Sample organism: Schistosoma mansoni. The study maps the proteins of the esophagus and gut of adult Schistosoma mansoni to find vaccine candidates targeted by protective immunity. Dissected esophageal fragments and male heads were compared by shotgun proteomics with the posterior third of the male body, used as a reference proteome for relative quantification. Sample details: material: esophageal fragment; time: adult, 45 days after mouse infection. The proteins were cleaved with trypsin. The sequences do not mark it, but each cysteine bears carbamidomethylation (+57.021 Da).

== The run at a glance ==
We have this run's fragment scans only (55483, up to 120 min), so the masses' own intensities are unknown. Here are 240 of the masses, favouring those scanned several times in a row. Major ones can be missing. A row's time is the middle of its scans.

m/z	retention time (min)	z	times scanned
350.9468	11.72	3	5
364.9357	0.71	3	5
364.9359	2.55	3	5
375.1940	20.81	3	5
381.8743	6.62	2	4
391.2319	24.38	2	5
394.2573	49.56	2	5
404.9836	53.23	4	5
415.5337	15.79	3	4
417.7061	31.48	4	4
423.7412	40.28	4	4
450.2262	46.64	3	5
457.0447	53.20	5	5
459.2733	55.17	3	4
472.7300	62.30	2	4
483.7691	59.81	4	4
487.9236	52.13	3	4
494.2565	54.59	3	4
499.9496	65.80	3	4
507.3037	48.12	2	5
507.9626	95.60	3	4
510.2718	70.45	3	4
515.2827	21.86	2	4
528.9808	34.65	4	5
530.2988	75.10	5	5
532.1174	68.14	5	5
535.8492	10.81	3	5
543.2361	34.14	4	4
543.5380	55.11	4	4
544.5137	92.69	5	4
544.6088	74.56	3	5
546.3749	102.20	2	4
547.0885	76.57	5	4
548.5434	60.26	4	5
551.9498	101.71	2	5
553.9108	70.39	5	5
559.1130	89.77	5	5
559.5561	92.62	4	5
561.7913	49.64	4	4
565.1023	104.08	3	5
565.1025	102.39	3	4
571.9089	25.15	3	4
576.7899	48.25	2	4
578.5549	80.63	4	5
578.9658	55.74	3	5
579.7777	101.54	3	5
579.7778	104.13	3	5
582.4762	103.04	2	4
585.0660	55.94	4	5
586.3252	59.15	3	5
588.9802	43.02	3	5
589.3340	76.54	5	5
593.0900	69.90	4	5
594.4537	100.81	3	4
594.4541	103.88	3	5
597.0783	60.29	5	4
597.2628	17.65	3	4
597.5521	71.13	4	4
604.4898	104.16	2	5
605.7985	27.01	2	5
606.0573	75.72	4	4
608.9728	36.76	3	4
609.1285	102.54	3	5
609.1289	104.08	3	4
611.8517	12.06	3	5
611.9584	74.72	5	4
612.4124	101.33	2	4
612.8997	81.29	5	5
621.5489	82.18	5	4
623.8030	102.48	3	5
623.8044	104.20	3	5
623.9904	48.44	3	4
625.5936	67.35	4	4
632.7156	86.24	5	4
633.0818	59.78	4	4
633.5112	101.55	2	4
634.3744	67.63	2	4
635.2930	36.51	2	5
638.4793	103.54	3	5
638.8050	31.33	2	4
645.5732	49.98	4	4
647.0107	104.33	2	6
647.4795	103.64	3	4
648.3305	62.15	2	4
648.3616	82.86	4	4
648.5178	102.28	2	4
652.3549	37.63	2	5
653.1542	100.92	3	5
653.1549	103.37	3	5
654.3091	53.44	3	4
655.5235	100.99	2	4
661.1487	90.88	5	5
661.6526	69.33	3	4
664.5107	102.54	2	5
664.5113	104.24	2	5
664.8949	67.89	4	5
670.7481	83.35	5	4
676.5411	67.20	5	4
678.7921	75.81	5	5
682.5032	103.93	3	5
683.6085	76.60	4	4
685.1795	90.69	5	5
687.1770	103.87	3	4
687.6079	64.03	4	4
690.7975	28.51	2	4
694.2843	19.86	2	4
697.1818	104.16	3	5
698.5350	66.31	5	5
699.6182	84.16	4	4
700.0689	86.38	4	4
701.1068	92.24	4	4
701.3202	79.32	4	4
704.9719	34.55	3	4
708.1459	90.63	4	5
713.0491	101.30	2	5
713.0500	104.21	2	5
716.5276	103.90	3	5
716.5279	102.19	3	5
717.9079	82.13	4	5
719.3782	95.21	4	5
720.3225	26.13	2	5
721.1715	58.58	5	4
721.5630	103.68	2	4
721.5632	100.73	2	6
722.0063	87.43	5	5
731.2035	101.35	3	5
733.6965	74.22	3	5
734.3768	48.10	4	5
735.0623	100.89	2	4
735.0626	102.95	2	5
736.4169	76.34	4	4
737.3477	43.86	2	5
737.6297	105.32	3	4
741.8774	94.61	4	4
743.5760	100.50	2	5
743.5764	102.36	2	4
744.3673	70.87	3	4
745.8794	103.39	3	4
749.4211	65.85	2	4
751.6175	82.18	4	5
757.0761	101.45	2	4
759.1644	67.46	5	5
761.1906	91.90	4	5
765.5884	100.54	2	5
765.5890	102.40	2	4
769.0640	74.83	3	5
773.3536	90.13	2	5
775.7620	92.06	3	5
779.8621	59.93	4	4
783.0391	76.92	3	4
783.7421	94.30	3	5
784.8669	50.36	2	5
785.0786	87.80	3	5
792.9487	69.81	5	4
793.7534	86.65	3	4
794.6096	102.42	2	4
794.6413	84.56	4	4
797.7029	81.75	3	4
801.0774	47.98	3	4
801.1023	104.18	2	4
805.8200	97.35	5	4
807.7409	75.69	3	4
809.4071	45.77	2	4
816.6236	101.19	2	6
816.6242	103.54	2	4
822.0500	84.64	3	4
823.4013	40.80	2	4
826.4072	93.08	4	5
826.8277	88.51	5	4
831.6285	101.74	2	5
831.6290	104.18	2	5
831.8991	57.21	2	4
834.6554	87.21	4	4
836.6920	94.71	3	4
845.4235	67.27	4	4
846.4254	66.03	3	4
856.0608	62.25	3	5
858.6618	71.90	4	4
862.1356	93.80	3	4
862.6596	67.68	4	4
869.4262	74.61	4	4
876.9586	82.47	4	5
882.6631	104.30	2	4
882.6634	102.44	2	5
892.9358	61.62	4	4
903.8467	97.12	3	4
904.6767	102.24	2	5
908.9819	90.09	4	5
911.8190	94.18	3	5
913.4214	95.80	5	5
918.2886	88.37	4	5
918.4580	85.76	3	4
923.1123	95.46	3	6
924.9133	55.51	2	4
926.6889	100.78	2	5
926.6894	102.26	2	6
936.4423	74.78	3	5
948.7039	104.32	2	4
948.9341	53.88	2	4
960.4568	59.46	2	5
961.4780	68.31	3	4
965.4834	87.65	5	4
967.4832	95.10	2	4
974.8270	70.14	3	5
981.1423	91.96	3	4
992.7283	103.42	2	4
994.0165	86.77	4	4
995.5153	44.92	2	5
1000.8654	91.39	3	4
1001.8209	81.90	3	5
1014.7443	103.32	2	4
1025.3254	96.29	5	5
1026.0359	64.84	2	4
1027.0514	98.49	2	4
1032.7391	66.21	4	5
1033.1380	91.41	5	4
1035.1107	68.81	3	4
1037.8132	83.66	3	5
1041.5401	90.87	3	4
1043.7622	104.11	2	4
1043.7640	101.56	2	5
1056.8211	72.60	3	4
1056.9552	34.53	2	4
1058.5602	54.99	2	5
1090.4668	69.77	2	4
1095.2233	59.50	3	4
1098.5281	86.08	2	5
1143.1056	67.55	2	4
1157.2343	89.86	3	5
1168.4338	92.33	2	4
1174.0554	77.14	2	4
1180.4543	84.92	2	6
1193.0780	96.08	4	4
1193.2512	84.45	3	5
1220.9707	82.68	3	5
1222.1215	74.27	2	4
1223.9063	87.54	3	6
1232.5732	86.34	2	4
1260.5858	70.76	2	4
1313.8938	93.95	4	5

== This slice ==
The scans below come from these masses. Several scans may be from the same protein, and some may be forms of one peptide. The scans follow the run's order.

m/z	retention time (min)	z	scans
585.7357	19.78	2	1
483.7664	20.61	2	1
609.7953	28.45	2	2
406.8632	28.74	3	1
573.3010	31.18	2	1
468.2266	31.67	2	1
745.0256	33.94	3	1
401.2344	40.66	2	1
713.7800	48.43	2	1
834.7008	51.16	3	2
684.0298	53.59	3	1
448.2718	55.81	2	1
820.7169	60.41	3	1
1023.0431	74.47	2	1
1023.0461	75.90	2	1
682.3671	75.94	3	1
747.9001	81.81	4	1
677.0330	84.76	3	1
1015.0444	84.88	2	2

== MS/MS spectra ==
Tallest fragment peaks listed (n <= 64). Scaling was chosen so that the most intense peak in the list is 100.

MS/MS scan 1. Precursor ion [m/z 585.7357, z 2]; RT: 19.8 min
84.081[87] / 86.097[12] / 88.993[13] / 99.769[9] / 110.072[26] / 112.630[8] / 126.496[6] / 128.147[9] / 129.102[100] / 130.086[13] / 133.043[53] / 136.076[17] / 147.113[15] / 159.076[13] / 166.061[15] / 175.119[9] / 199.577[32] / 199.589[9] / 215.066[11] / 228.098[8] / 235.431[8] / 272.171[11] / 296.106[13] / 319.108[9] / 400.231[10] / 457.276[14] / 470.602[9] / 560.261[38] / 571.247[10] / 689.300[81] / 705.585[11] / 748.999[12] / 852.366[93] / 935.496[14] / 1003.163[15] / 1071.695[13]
Interpreted peaks: y1 +R (175.119); y2 +P (272.171); y3 +Q (400.231); y4 +C (560.261); y5 +E (689.300); y6 +Y (852.366); b2 +TG (159.076); b3 +C (319.108); C(cam) immonium (133.043); Y immonium (136.076)
Top candidate: TGCYECQPR [99%]

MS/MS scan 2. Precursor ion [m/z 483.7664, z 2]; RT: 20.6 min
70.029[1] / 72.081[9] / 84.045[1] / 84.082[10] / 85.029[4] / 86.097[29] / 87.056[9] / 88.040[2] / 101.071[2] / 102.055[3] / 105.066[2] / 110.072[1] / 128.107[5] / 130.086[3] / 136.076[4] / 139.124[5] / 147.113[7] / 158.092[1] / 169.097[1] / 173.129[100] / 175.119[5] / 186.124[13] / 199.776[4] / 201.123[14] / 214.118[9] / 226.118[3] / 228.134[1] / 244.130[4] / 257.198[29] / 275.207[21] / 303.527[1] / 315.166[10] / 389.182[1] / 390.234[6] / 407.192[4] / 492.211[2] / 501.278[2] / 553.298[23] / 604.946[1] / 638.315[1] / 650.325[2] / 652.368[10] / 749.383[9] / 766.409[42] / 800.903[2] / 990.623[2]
Interpreted peaks: y1 +K (147.113); y2 +K (275.207); y3 +D (390.234); y4 +Y (553.298); y5 +V (652.368); y6 +N (766.409); b2 +SI (201.123); b3 +N (315.166); y1-NH3 (130.086); y2-H2O (257.198); y6-NH3 (749.383); a2 (173.129); internal NV-CO (186.124); internal NV (214.118); internal IN (228.134); internal DK (244.130); internal YDK (407.192); internal NVYD (492.211); V immonium (72.081); K-NH3 immonium (84.082); L/I immonium (86.097); N immonium (87.056); D immonium (88.040); Y immonium (136.076)
Top candidate: SINVYDKK [99%]

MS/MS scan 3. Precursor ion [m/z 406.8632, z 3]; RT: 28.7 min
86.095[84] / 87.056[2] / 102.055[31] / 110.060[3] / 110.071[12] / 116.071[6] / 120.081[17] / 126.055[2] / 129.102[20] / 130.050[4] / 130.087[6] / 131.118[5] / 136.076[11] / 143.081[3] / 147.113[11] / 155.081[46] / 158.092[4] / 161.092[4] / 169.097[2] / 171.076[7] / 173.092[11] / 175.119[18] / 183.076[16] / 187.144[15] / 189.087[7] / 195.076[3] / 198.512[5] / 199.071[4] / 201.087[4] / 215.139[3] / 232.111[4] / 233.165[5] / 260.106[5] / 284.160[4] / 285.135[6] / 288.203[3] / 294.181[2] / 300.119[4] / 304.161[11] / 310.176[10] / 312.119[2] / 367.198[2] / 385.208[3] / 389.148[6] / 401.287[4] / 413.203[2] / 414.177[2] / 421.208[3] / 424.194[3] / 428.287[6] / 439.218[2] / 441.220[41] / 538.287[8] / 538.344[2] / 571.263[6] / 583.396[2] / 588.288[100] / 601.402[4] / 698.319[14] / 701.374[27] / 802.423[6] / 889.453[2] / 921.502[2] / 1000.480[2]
Interpreted peaks: y1 +R (175.119); y2 +E (304.161); y3 +H (441.220); y4 +F (588.288); y5 +I (701.374); y6 +T (802.423); y7 +S (889.453); b2 +EA (201.087); y1-NH3 (158.092); y3-NH3 (424.194); y4-NH3 (571.263); y8-H2O (1000.480); b2-H2O (183.076); b3-H2O (312.119); a1 (102.055); a2 (173.092); internal ST-CO (161.092); internal ST-H2O (171.076); internal TI-CO (187.144); internal ST (189.087); internal TI (215.139); internal FH (285.135); internal FHE (414.177); L/I immonium (86.095); H immonium (110.071); F immonium (120.081)
Top candidate: EAESTIFHER [99%]

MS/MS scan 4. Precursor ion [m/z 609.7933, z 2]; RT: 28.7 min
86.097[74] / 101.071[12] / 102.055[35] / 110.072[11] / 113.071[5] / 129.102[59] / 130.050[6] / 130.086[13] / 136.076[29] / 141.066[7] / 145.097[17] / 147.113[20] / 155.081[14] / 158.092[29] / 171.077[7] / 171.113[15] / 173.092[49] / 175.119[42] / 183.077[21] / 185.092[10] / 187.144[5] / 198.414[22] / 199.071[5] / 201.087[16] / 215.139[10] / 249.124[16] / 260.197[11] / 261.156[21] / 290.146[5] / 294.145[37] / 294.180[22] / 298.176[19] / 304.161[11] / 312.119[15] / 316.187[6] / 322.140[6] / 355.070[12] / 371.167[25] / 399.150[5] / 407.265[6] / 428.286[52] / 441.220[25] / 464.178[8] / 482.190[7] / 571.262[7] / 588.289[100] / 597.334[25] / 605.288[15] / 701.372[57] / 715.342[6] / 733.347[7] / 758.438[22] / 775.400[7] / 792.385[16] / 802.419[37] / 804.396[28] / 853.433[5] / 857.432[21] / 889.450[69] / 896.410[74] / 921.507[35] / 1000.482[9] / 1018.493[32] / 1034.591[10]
Same neutral mass as scan 3, at another charge and at about the same time. Recurring here: scan 3's b2, y1, y2, y3, y4, y5, y6 and y7.
Interpreted peaks: y1 +R (175.119); y2 +E (304.161); y3 +H (441.220); y4 +F (588.289); y5 +I (701.372); y6 +T (802.419); y7 +S (889.450); y8 +E (1018.493); b2 +EA (201.087); y1-NH3 (158.092); y4-NH3 (571.262); y8-H2O (1000.482); b2-H2O (183.077); b3-H2O (312.119); b4-H2O (399.150); a1 (102.055); a2 (173.092); internal TI-CO (187.144); internal TI (215.139); L/I immonium (86.097); H immonium (110.072)
Top candidate: EAESTIFHER [99%]
Probable second peptide in the scan: NALYSKDPALK/2 at m/z 610.34, with y1 (147.113); y2 (260.197); y4 (428.286); y7 (758.438); b7 (792.385); y8 (921.507); y9 (1034.591)

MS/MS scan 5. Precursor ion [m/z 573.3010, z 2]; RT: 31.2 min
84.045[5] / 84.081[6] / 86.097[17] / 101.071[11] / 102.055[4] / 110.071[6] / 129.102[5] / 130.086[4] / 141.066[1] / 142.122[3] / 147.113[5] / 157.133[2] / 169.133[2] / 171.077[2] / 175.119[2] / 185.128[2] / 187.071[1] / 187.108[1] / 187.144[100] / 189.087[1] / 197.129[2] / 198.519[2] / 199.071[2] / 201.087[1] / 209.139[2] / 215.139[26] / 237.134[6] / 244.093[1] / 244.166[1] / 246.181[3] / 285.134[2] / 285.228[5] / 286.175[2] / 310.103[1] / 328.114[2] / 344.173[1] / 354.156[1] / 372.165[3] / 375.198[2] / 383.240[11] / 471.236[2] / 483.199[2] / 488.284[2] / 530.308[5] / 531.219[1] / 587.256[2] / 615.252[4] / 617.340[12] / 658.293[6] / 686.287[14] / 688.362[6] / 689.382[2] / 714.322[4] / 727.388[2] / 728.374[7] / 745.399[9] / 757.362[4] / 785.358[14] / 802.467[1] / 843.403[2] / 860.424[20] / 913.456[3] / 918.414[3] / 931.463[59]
Interpreted peaks: y1 +K (147.113); y2 +V (246.181); y3 +H (383.240); y4 +F (530.308); y5 +S (617.340); y6 +Q (745.399); y7 +D (860.424); y8 +A (931.463); b2 +TL (215.139); b3 +A (286.175); y1-H2O (129.102); y1-NH3 (130.086); y6-H2O (727.388); y6-NH3 (728.374); y7-NH3 (843.403); y8-H2O (913.456); b2-H2O (197.129); a2 (187.144); internal LA-CO (157.133); internal LA (185.128); internal AD (187.071); internal HV-CO (209.139); internal HV (237.134); internal DQ (244.093); internal FH (285.134); internal SFH-H2O (354.156); internal SFH (372.165); internal SFHV (471.236); Q-NH3 immonium (84.045); K-NH3 immonium (84.081); L/I immonium (86.097); Q immonium (101.071); H immonium (110.071)
Top candidate: TLADQSFHVK [99%]

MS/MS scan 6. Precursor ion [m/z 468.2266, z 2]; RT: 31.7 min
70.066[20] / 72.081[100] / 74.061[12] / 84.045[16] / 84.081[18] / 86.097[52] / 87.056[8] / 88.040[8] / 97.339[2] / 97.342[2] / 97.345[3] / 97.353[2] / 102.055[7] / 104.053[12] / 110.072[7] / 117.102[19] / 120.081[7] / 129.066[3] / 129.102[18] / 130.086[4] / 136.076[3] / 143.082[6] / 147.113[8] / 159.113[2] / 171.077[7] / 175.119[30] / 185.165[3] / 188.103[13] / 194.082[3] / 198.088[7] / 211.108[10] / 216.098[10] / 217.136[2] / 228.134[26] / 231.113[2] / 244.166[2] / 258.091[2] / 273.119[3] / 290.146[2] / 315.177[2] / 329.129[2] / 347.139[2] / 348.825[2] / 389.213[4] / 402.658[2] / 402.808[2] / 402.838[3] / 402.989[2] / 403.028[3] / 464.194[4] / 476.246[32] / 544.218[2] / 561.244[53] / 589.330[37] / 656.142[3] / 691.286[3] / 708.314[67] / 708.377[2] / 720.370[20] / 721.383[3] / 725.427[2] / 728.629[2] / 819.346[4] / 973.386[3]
Interpreted peaks: y1 +R (175.119); y3 +CE (464.194); y4 +P (561.244); y5 +F (708.314); b2 +VQ (228.134); y4-NH3 (544.218); y5-NH3 (691.286); y6-NH3 (819.346); b2-NH3 (211.108); internal PC (258.091); P immonium (70.066); V immonium (72.081); E-H2O immonium (84.045); E immonium (102.055); F immonium (120.081)
Top candidate: VQFPCER [90%]
Probable second peptide in the scan: NTMLSVDR/2 at m/z 468.23, with b2 (216.098); y2 (290.146); b3 (347.139); y3 (389.213); y4 (476.246); y5 (589.330); y6 (720.370)

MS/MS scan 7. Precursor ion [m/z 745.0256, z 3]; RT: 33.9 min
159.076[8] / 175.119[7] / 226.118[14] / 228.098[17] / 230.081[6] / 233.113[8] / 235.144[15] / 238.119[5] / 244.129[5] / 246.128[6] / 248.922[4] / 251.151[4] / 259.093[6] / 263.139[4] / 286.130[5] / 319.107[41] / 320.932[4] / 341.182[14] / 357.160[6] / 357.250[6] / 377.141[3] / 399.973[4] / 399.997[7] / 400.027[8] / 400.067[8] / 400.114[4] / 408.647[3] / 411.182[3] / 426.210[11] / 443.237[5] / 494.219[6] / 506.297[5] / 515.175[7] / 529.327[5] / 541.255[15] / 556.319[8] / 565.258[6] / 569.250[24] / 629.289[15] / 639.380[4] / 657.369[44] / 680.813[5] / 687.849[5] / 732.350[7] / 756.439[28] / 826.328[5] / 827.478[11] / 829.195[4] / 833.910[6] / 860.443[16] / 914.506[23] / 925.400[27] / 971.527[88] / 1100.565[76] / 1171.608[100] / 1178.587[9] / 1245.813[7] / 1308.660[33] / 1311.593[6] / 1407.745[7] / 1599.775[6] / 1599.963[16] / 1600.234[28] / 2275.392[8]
Interpreted peaks: y1 +R (175.119); y4 +NGP (443.237); y5 +I (556.319); y6 +T (657.369); y7 +V (756.439); y8 +A (827.478); y9 +S (914.506); y10 +G (971.527); y11 +E (1100.565); y12 +A (1171.608); y13 +H (1308.660); y14 +V (1407.745); b2 +SA (159.076); b3 +C (319.107); b5 +IH (569.250); b7 +PC (826.328); b8 +V (925.400); y4-NH3 (426.210); a5 (541.255); internal IH (251.151); internal PCV (357.160); internal CIH (411.182); internal HPCV (494.219); internal PCVHA (565.258)
Top candidate: SACIHPCVHAEGSAVTINGPR [99%]

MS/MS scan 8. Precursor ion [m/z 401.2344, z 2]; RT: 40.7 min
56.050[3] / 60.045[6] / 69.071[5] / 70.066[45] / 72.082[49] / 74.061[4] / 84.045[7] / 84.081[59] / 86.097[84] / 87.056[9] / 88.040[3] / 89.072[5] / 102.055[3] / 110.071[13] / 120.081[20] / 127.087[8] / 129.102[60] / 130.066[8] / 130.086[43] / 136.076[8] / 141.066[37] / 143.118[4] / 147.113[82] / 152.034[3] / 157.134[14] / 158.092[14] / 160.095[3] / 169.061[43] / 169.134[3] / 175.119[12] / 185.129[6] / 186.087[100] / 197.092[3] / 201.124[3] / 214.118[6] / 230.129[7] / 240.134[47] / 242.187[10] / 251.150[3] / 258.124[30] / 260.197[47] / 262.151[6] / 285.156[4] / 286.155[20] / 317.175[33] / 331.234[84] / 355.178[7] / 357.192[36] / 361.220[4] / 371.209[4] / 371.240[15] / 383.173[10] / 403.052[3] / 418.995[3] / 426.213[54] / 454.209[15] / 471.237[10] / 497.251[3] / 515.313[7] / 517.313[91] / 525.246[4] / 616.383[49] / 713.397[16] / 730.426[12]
Interpreted peaks: y1 +K (147.113); y2 +L (260.197); y3 +A (331.234); y4 +W (517.313); y5 +V (616.383); y6 +N (730.426); b2 +AN (186.087); b3 +V (285.156); b4 +W (471.237); y1-H2O (129.102); y1-NH3 (130.086); y2-H2O (242.187); y6-NH3 (713.397); b2-NH3 (169.061); b4-NH3 (454.209); b5-NH3 (525.246); a2 (158.092); internal AL-CO (157.134); internal AL (185.129); internal NV (214.118); internal WA-CO (230.129); internal WA (258.124); internal VW (286.155); internal VWA (357.192); internal WAL (371.209); V immonium (72.082); K-NH3 immonium (84.081); L/I immonium (86.097); N immonium (87.056)
Top candidate: ANVWALK [99%]

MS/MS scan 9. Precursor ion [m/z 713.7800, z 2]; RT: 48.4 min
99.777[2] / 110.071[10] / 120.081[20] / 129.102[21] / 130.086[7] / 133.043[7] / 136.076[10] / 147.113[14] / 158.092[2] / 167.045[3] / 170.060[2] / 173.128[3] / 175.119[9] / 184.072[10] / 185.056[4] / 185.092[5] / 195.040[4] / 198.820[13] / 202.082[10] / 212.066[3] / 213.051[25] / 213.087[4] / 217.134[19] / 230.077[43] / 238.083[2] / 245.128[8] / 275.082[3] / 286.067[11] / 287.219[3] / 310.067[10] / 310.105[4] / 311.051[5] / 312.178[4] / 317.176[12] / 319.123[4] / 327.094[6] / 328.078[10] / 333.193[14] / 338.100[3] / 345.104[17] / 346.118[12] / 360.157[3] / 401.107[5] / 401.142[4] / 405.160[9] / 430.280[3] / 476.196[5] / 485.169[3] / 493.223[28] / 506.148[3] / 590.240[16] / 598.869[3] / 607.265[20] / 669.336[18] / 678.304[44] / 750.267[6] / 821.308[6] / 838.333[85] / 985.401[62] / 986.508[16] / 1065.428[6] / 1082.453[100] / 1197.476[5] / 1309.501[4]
Interpreted peaks: y1 +K (147.113); y2 +W (333.193); y3 +C (493.223); y4 +N (607.265); y5 +A (678.304); y6 +C (838.333); y7 +F (985.401); y8 +P (1082.453); y9 +D (1197.476); b2 +ND (230.077); b3 +D (345.104); y1-H2O (129.102); y1-NH3 (130.086); y3-NH3 (476.196); y4-NH3 (590.240); y6-NH3 (821.308); y8-NH3 (1065.428); b2-H2O (212.066); b2-NH3 (213.051); b3-H2O (327.094); b3-NH3 (328.078); a2 (202.082); internal DP-CO (185.092); internal DP (213.087); internal PF-CO (217.134); internal PF (245.128); internal NC (275.082); internal CAN (346.118); internal DPF (360.157); internal PFC (405.160); internal CANC (506.148); internal PFCANC (750.267); F immonium (120.081); C(cam) immonium (133.043)
Top candidate: NDDPFCANCWK [99%]

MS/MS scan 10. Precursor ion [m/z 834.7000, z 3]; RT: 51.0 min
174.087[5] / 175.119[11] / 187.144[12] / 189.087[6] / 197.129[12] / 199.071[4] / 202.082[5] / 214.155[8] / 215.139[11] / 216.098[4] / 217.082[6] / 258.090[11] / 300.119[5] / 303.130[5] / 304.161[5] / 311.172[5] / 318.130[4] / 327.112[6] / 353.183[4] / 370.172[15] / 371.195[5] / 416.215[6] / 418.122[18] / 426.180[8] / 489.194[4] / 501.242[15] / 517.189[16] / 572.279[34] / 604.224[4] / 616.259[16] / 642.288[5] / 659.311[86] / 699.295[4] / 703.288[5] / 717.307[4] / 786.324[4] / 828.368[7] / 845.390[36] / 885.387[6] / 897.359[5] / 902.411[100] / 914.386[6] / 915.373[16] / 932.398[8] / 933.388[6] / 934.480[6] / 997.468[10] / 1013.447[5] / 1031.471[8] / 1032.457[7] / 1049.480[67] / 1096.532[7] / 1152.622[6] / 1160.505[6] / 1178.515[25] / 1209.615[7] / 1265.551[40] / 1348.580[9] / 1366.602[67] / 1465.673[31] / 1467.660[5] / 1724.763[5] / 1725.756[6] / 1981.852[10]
Interpreted peaks: y1 +R (175.119); b13 (1467.660); b18 (1981.852); y8-H2O (902.411); y18-H2O^2 (1013.447)
Top candidate: LSEENMFSMADIVDQLASDCAR [25%]; or AAFGGSGGRGSSSGGGYSSGSSSYGSGGR isolated at M+1 [5%]; or something unlisted [70%]
Probable second peptide in the scan: QLEWSETTDDADHDQQLILVNNHEENIK/4 at m/z 834.39, with b3 (371.195); y8 (997.468); y9 (1096.532); y10 (1209.615)

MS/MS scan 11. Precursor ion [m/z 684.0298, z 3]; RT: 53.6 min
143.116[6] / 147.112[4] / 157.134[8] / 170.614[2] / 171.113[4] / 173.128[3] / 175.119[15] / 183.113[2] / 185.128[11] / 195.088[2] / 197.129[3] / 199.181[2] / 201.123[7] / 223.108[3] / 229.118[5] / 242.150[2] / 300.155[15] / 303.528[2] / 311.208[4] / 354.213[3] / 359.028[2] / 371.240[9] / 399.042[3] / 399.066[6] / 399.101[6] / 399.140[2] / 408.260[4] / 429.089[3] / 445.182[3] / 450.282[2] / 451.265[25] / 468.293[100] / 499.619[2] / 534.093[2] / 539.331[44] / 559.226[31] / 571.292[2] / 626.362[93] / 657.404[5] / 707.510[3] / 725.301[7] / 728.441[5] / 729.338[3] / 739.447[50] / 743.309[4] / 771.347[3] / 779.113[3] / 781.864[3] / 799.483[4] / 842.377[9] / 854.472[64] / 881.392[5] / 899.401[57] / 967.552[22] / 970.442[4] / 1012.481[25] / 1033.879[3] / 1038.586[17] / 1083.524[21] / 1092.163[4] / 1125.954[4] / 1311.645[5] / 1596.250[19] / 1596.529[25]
Interpreted peaks: y1 +R (175.119); y3 +PV (371.240); y4 +P (468.293); y5 +A (539.331); y6 +S (626.362); y7 +L (739.447); y8 +D (854.472); y9 +L (967.552); y10 +A (1038.586); b4 (445.182); b5 +N (559.226); b7 +PS (743.309); b8 +V (842.377); b9 +G (899.401); b10 +I (1012.481); b11 +A (1083.524); b13 +LD (1311.645); y3-NH3 (354.213); y4-H2O (450.282); y4-NH3 (451.265); b7-H2O (725.301); b9-H2O (881.392); a2 (223.108); internal GI-CO (143.116); internal IA-CO (157.134); internal GI (171.113); internal LS-CO (173.128); internal LS-H2O (183.113); internal IA (185.128); internal GH (195.088); internal PV (197.129); internal LS (201.123); internal LD (229.118); internal GIA (242.150); internal ALD (300.155)
Top candidate: SYGHNPSVGIALDLSAPPVR [99%]

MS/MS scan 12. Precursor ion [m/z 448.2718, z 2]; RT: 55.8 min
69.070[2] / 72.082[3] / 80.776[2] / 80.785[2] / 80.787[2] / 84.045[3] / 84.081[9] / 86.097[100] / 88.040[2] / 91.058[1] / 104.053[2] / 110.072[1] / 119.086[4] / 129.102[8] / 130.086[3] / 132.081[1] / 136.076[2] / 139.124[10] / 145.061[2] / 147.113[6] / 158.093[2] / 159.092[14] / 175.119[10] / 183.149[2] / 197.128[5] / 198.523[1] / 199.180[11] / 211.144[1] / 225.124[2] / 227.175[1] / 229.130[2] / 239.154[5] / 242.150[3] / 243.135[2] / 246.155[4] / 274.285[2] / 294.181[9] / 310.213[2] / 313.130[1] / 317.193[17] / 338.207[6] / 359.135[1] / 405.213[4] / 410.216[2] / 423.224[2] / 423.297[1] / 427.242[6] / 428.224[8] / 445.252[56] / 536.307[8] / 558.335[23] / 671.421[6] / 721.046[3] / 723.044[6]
Interpreted peaks: y1 +R (175.119); y2 +A (246.155); y3 +A (317.193); y4 +Q (445.252); y5 +I (558.335); y6 +L (671.421); b2 +(pyro)-QI (225.124); b3 +L (338.207); y1-NH3 (158.093); y2-NH3 (229.130); y4-H2O (427.242); y4-NH3 (428.224); a1 (84.045); a2 (197.128); a3 (310.213); internal IL-CO (199.180); internal IL (227.175); internal IQ (242.150); L/I immonium (86.097)
Top candidate: (pyro)-QILIQAAR [99%]

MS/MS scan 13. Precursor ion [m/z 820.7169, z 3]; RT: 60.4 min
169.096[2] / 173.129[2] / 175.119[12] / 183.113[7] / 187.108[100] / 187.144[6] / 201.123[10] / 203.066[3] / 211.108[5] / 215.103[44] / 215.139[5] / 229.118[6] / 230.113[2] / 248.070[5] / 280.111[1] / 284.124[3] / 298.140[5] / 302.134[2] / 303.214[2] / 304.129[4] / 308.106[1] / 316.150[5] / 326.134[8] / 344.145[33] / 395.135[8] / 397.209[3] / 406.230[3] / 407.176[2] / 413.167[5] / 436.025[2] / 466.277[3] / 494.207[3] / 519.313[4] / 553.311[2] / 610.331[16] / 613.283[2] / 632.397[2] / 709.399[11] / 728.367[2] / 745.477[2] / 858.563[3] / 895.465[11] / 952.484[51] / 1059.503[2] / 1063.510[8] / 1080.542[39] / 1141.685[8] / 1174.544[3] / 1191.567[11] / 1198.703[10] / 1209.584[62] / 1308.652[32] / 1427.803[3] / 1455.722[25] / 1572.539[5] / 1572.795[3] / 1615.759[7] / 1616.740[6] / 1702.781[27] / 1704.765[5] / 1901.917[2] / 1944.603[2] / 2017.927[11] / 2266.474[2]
Interpreted peaks: y1 +R (175.119); y2 +K (303.214); y3 +Y (466.277); y4 +S (553.311); y5 +G (610.331); y6 +V (709.399); y8 +GE (895.465); y9 +G (952.484); y10 +Q (1080.542); y11 +E (1209.584); y12 +V (1308.652); y13 +F (1455.722); y13^2 (728.367); y14 +C (1615.759); y15 +S (1702.781); y18 +DSI (2017.927); b2 +DV (215.103); b3 +E (344.145); y10-NH3 (1063.510); y11-H2O (1191.567); b3-H2O (326.134); a2 (187.108); a3 (316.150); internal SI-CO (173.129); internal SI-H2O (183.113); internal SI (201.123); internal DS (203.066); internal VE-H2O (211.108); internal VE (229.118); internal SC (248.070); internal CF-CO (280.111); internal VDS-H2O (284.124); internal VDS (302.134); internal CF (308.106); internal SCF (395.135); internal CFV (407.176); internal SCFV (494.207)
Top candidate: DVEVDSISCFVEQGGEVGSYKR [99%]
Probable second peptide in the scan: TITQGPGELLIIGTTK/2 at m/z 821.48, with b2 (215.139); y4 (406.230); y5 (519.313); y6 (632.397); y7 (745.477); y8 (858.563); y11 (1141.685); y12 (1198.703); y14 (1427.803)

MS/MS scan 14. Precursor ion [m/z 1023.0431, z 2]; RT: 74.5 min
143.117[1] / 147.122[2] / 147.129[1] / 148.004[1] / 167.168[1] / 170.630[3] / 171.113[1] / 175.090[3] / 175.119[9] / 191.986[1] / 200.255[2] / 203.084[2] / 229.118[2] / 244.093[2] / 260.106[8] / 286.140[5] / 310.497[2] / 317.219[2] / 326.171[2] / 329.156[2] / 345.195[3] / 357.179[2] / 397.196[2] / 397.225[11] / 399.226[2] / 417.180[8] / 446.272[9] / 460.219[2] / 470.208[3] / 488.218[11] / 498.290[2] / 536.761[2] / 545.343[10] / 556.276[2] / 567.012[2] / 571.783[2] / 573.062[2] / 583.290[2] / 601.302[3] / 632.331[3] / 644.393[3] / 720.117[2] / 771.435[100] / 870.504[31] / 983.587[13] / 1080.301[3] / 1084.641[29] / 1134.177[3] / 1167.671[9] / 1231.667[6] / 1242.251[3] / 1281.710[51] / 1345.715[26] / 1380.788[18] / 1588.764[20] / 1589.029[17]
Interpreted peaks: y1 +R (175.119); y4 +SLA (446.272); y5 +V (545.343); y7 +PE (771.435); y8 +V (870.504); y9 +L (983.587); y10 +T (1084.641); y11 +M(ox) (1231.667); y12 +N (1345.715); b2 +AM (203.084); b3 +G (260.106); b5 +LD (488.218); b6 +I (601.302); y11-CH4SO (1167.671); y12-CH4SO (1281.710); y13-CH4SO (1380.788); b5-H2O (470.208); b6-H2O (583.290); a2 (175.090); a5 (460.219); internal GL-CO (143.117); internal GL (171.113); internal LD (229.118); internal GLD (286.140); internal VPE (326.171); internal GLDI (399.226); internal MGLD (417.180)
Top candidate: AMGLDIVNM(ox)TLVPEVSLAR [99%]

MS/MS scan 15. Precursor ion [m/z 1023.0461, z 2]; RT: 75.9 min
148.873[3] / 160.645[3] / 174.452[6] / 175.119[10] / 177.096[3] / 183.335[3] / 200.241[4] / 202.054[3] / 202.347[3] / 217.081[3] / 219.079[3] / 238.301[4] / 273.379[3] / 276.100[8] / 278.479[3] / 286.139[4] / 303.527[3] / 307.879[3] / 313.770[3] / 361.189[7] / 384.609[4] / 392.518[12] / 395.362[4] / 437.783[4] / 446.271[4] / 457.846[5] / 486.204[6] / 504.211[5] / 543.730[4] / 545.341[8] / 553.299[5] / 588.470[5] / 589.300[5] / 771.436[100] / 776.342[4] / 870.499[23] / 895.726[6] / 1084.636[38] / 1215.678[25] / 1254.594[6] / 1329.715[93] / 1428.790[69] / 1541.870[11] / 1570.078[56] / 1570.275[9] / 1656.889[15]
The same precursor as scan 14. A modification may sit on another residue here, which would move the fragments between the two sites. The peaks in common include that scan's y1, y4, y5, y7, y8 and y10.
Interpreted peaks: y1 +R (175.119); y4 +SLA (446.271); y5 +V (545.341); y7 +PE (771.436); y8 +V (870.499); y10 +TL (1084.636); y11 +M (1215.678); y12 +N (1329.715); y13 +V (1428.790); y14 +I (1541.870); y15 +D (1656.889); b2 +AM(ox) (219.079); b3 +G (276.100); b5 +LD (504.211); b5-H2O (486.204); b6-CH4SO (553.299); internal GLD (286.139)
Top candidate: AM(ox)GLDIVNMTLVPEVSLAR [99%]

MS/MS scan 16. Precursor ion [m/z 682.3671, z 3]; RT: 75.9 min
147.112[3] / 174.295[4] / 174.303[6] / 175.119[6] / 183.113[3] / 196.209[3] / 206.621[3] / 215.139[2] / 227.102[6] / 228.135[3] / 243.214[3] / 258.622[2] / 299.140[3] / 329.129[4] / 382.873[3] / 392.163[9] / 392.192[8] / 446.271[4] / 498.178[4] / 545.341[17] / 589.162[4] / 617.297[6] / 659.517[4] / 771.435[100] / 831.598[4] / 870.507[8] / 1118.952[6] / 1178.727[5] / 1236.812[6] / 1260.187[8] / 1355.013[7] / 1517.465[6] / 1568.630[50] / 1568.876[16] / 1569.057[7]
The same neutral mass as scan 15, at another charge and at about the same time. The peaks in common include that scan's y1, y4, y5, y7 and y8.
Interpreted peaks: y1 +R (175.119); y4 +SLA (446.271); y5 +V (545.341); y7 +PE (771.435); y8 +V (870.507); b6 (617.297); internal TL (215.139); internal PE (227.102)
Top candidate: AM(ox)GLDIVNMTLVPEVSLAR [85%]; or something unlisted [15%]

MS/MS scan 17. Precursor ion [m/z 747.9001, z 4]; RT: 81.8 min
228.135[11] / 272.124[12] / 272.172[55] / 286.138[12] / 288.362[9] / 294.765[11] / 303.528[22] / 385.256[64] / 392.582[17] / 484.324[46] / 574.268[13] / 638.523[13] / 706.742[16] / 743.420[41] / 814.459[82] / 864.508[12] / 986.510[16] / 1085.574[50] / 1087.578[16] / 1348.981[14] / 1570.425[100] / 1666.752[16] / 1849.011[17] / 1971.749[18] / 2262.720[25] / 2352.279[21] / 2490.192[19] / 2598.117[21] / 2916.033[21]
Interpreted peaks: y2 +PR (272.172); y3 +L (385.256); y4 +V (484.324); y6 +CV (743.420); y7 +A (814.459); y10 +GDV (1085.574); b2 +QV (228.135); internal VGD (272.124); internal VEG (286.138)
Top candidate: QVTTPFGKPSDTLVEGFVGDVACVVLPR [90%]

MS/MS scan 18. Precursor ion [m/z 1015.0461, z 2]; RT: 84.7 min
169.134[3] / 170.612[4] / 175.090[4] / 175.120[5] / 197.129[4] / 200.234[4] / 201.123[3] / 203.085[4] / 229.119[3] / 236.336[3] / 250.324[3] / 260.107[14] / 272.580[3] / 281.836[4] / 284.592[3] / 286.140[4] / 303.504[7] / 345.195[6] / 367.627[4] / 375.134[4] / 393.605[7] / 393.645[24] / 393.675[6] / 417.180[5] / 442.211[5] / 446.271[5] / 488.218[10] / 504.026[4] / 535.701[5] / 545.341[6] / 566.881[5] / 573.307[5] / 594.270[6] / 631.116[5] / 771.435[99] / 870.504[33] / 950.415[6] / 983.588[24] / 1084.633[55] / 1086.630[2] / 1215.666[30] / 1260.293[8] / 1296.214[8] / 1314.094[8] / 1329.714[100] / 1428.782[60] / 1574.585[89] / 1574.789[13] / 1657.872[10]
Against scan 14, this peptide measures about 15.99 Da lighter. Shared peaks include that scan's b5, y1, y4, y5, y7, y8, y9 and y10. Moved by the same mass: that scan's y11 to 1215.666, y12 to 1329.714.
Interpreted peaks: y1 +R (175.120); y4 +SLA (446.271); y5 +V (545.341); y7 +PE (771.435); y8 +V (870.504); y9 +L (983.588); y10 +T (1084.633); y11 +M (1215.666); y12 +N (1329.714); y13 +V (1428.782); b2 +AM (203.085); b3 +G (260.107); b5 +LD (488.218); a2 (175.090); internal VP-CO (169.134); internal VP (197.129); internal SL (201.123); internal LD (229.119); internal GLD (286.140); internal MGLD (417.180)
Top candidate: AMGLDIVNMTLVPEVSLAR [99%]

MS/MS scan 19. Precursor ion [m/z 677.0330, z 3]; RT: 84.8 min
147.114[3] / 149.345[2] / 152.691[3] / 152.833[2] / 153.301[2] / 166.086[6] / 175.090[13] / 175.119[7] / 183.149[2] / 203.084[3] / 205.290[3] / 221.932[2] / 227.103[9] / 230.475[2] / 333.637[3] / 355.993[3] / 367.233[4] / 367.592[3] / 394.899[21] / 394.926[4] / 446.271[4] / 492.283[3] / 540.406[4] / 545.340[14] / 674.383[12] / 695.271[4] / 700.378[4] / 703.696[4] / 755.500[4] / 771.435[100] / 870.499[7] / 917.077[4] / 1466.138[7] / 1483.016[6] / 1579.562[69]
The same neutral mass as scan 18, at another charge and at about the same time. Recurring here: that scan's b2, y1, y4, y5, y7 and y8.
Interpreted peaks: y1 +R (175.119); y4 +SLA (446.271); y5 +V (545.340); y6 +E (674.383); y7 +P (771.435); y8 +V (870.499); b2 +AM (203.084); a2 (175.090); internal PE (227.103)
Top candidate: AMGLDIVNMTLVPEVSLAR [90%]

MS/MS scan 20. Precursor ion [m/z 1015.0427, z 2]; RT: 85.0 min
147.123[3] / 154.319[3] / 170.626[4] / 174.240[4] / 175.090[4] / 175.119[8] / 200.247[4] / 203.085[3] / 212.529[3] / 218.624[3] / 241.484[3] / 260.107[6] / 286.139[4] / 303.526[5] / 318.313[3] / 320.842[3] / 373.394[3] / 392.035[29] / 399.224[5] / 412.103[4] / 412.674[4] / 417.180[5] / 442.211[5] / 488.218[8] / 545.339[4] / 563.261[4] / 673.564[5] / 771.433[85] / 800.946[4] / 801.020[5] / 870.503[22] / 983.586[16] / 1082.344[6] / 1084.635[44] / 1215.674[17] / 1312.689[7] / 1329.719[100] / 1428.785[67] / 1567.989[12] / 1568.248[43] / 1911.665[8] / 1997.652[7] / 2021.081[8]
Same neutral mass as scan 19, in a different charge state and at about the same time. Shared peaks include that scan's b2, y1, y5, y7 and y8.
Interpreted peaks: y1 +R (175.119); y5 (545.339); y7 +PE (771.433); y8 +V (870.503); y9 +L (983.586); y10 +T (1084.635); y11 +M (1215.674); y12 +N (1329.719); y13 +V (1428.785); b2 +AM (203.085); b3 +G (260.107); b5 +LD (488.218); y12-NH3 (1312.689); a2 (175.090); internal GLD (286.139); internal GLDI (399.224); internal MGLD (417.180)
Top candidate: AMGLDIVNMTLVPEVSLAR [99%]

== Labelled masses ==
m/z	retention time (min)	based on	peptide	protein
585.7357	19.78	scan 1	TGCYECQPR	Ubiquitin-activating enzyme E1b, putative (G4LY81)
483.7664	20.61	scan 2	SINVYDKK	S-methyl-5'-thioadenosine phosphorylase (I0B503)
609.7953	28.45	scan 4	EAESTIFHER	Pyruvate kinase (A0A5K4EZZ9)
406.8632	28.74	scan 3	EAESTIFHER	Pyruvate kinase (A0A5K4EZZ9)
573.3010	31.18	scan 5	TLADQSFHVK	Putative four and A half lim domains (A0A3Q0KCF3)
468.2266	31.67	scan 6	VQFPCER	Pyruvate kinase (A0A5K4EZZ9)
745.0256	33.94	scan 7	SACIHPCVHAEGSAVTINGPR	S-methyl-5'-thioadenosine phosphorylase (I0B503)
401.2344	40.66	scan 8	ANVWALK	S-methyl-5'-thioadenosine phosphorylase (I0B503)
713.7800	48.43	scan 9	NDDPFCANCWK	Putative four and A half lim domains (A0A3Q0KCF3)
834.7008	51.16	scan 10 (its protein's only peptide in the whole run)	LSEENMFSMADIVDQLASDCAR (only a guess)	Protein regulator of cytokinesis 1 (G4VKZ6), if the peptide is right (rests on one peptide)
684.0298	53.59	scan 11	SYGHNPSVGIALDLSAPPVR	Pyruvate kinase (A0A5K4EZZ9)
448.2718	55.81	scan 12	(pyro)-QILIQAAR	S-methyl-5'-thioadenosine phosphorylase (I0B503)
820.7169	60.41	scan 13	DVEVDSISCFVEQGGEVGSYKR	Pyruvate kinase (A0A5K4EZZ9)
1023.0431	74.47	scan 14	AMGLDIVNM(ox)TLVPEVSLAR	S-methyl-5'-thioadenosine phosphorylase (I0B503)
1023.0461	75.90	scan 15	AM(ox)GLDIVNMTLVPEVSLAR	S-methyl-5'-thioadenosine phosphorylase (I0B503)
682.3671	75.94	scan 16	AM(ox)GLDIVNMTLVPEVSLAR	S-methyl-5'-thioadenosine phosphorylase (I0B503)
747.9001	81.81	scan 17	QVTTPFGKPSDTLVEGFVGDVACVVLPR	S-methyl-5'-thioadenosine phosphorylase (I0B503)
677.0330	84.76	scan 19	AMGLDIVNMTLVPEVSLAR	S-methyl-5'-thioadenosine phosphorylase (I0B503)
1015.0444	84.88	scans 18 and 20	AMGLDIVNMTLVPEVSLAR	S-methyl-5'-thioadenosine phosphorylase (I0B503)

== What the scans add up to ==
- Scans 2, 7, 8, 12, 14, 15, 16, 17, 18, 19 and 20: 6 peptides of S-methyl-5'-thioadenosine phosphorylase (I0B503). These scans cover residues 27-54, 70-76, 144-151, 154-161, 166-186 and 198-216 of its 299 residues.
- Scans 3, 4, 6, 11 and 13: 4 peptides of Pyruvate kinase (A0A5K4EZZ9). These scans cover residues 97-116, 186-214 and 380-389 of its 550 residues.
- Scans 5 and 9: 2 peptides of Putative four and A half lim domains (A0A3Q0KCF3). These scans cover residues 39-59 of its 119 residues.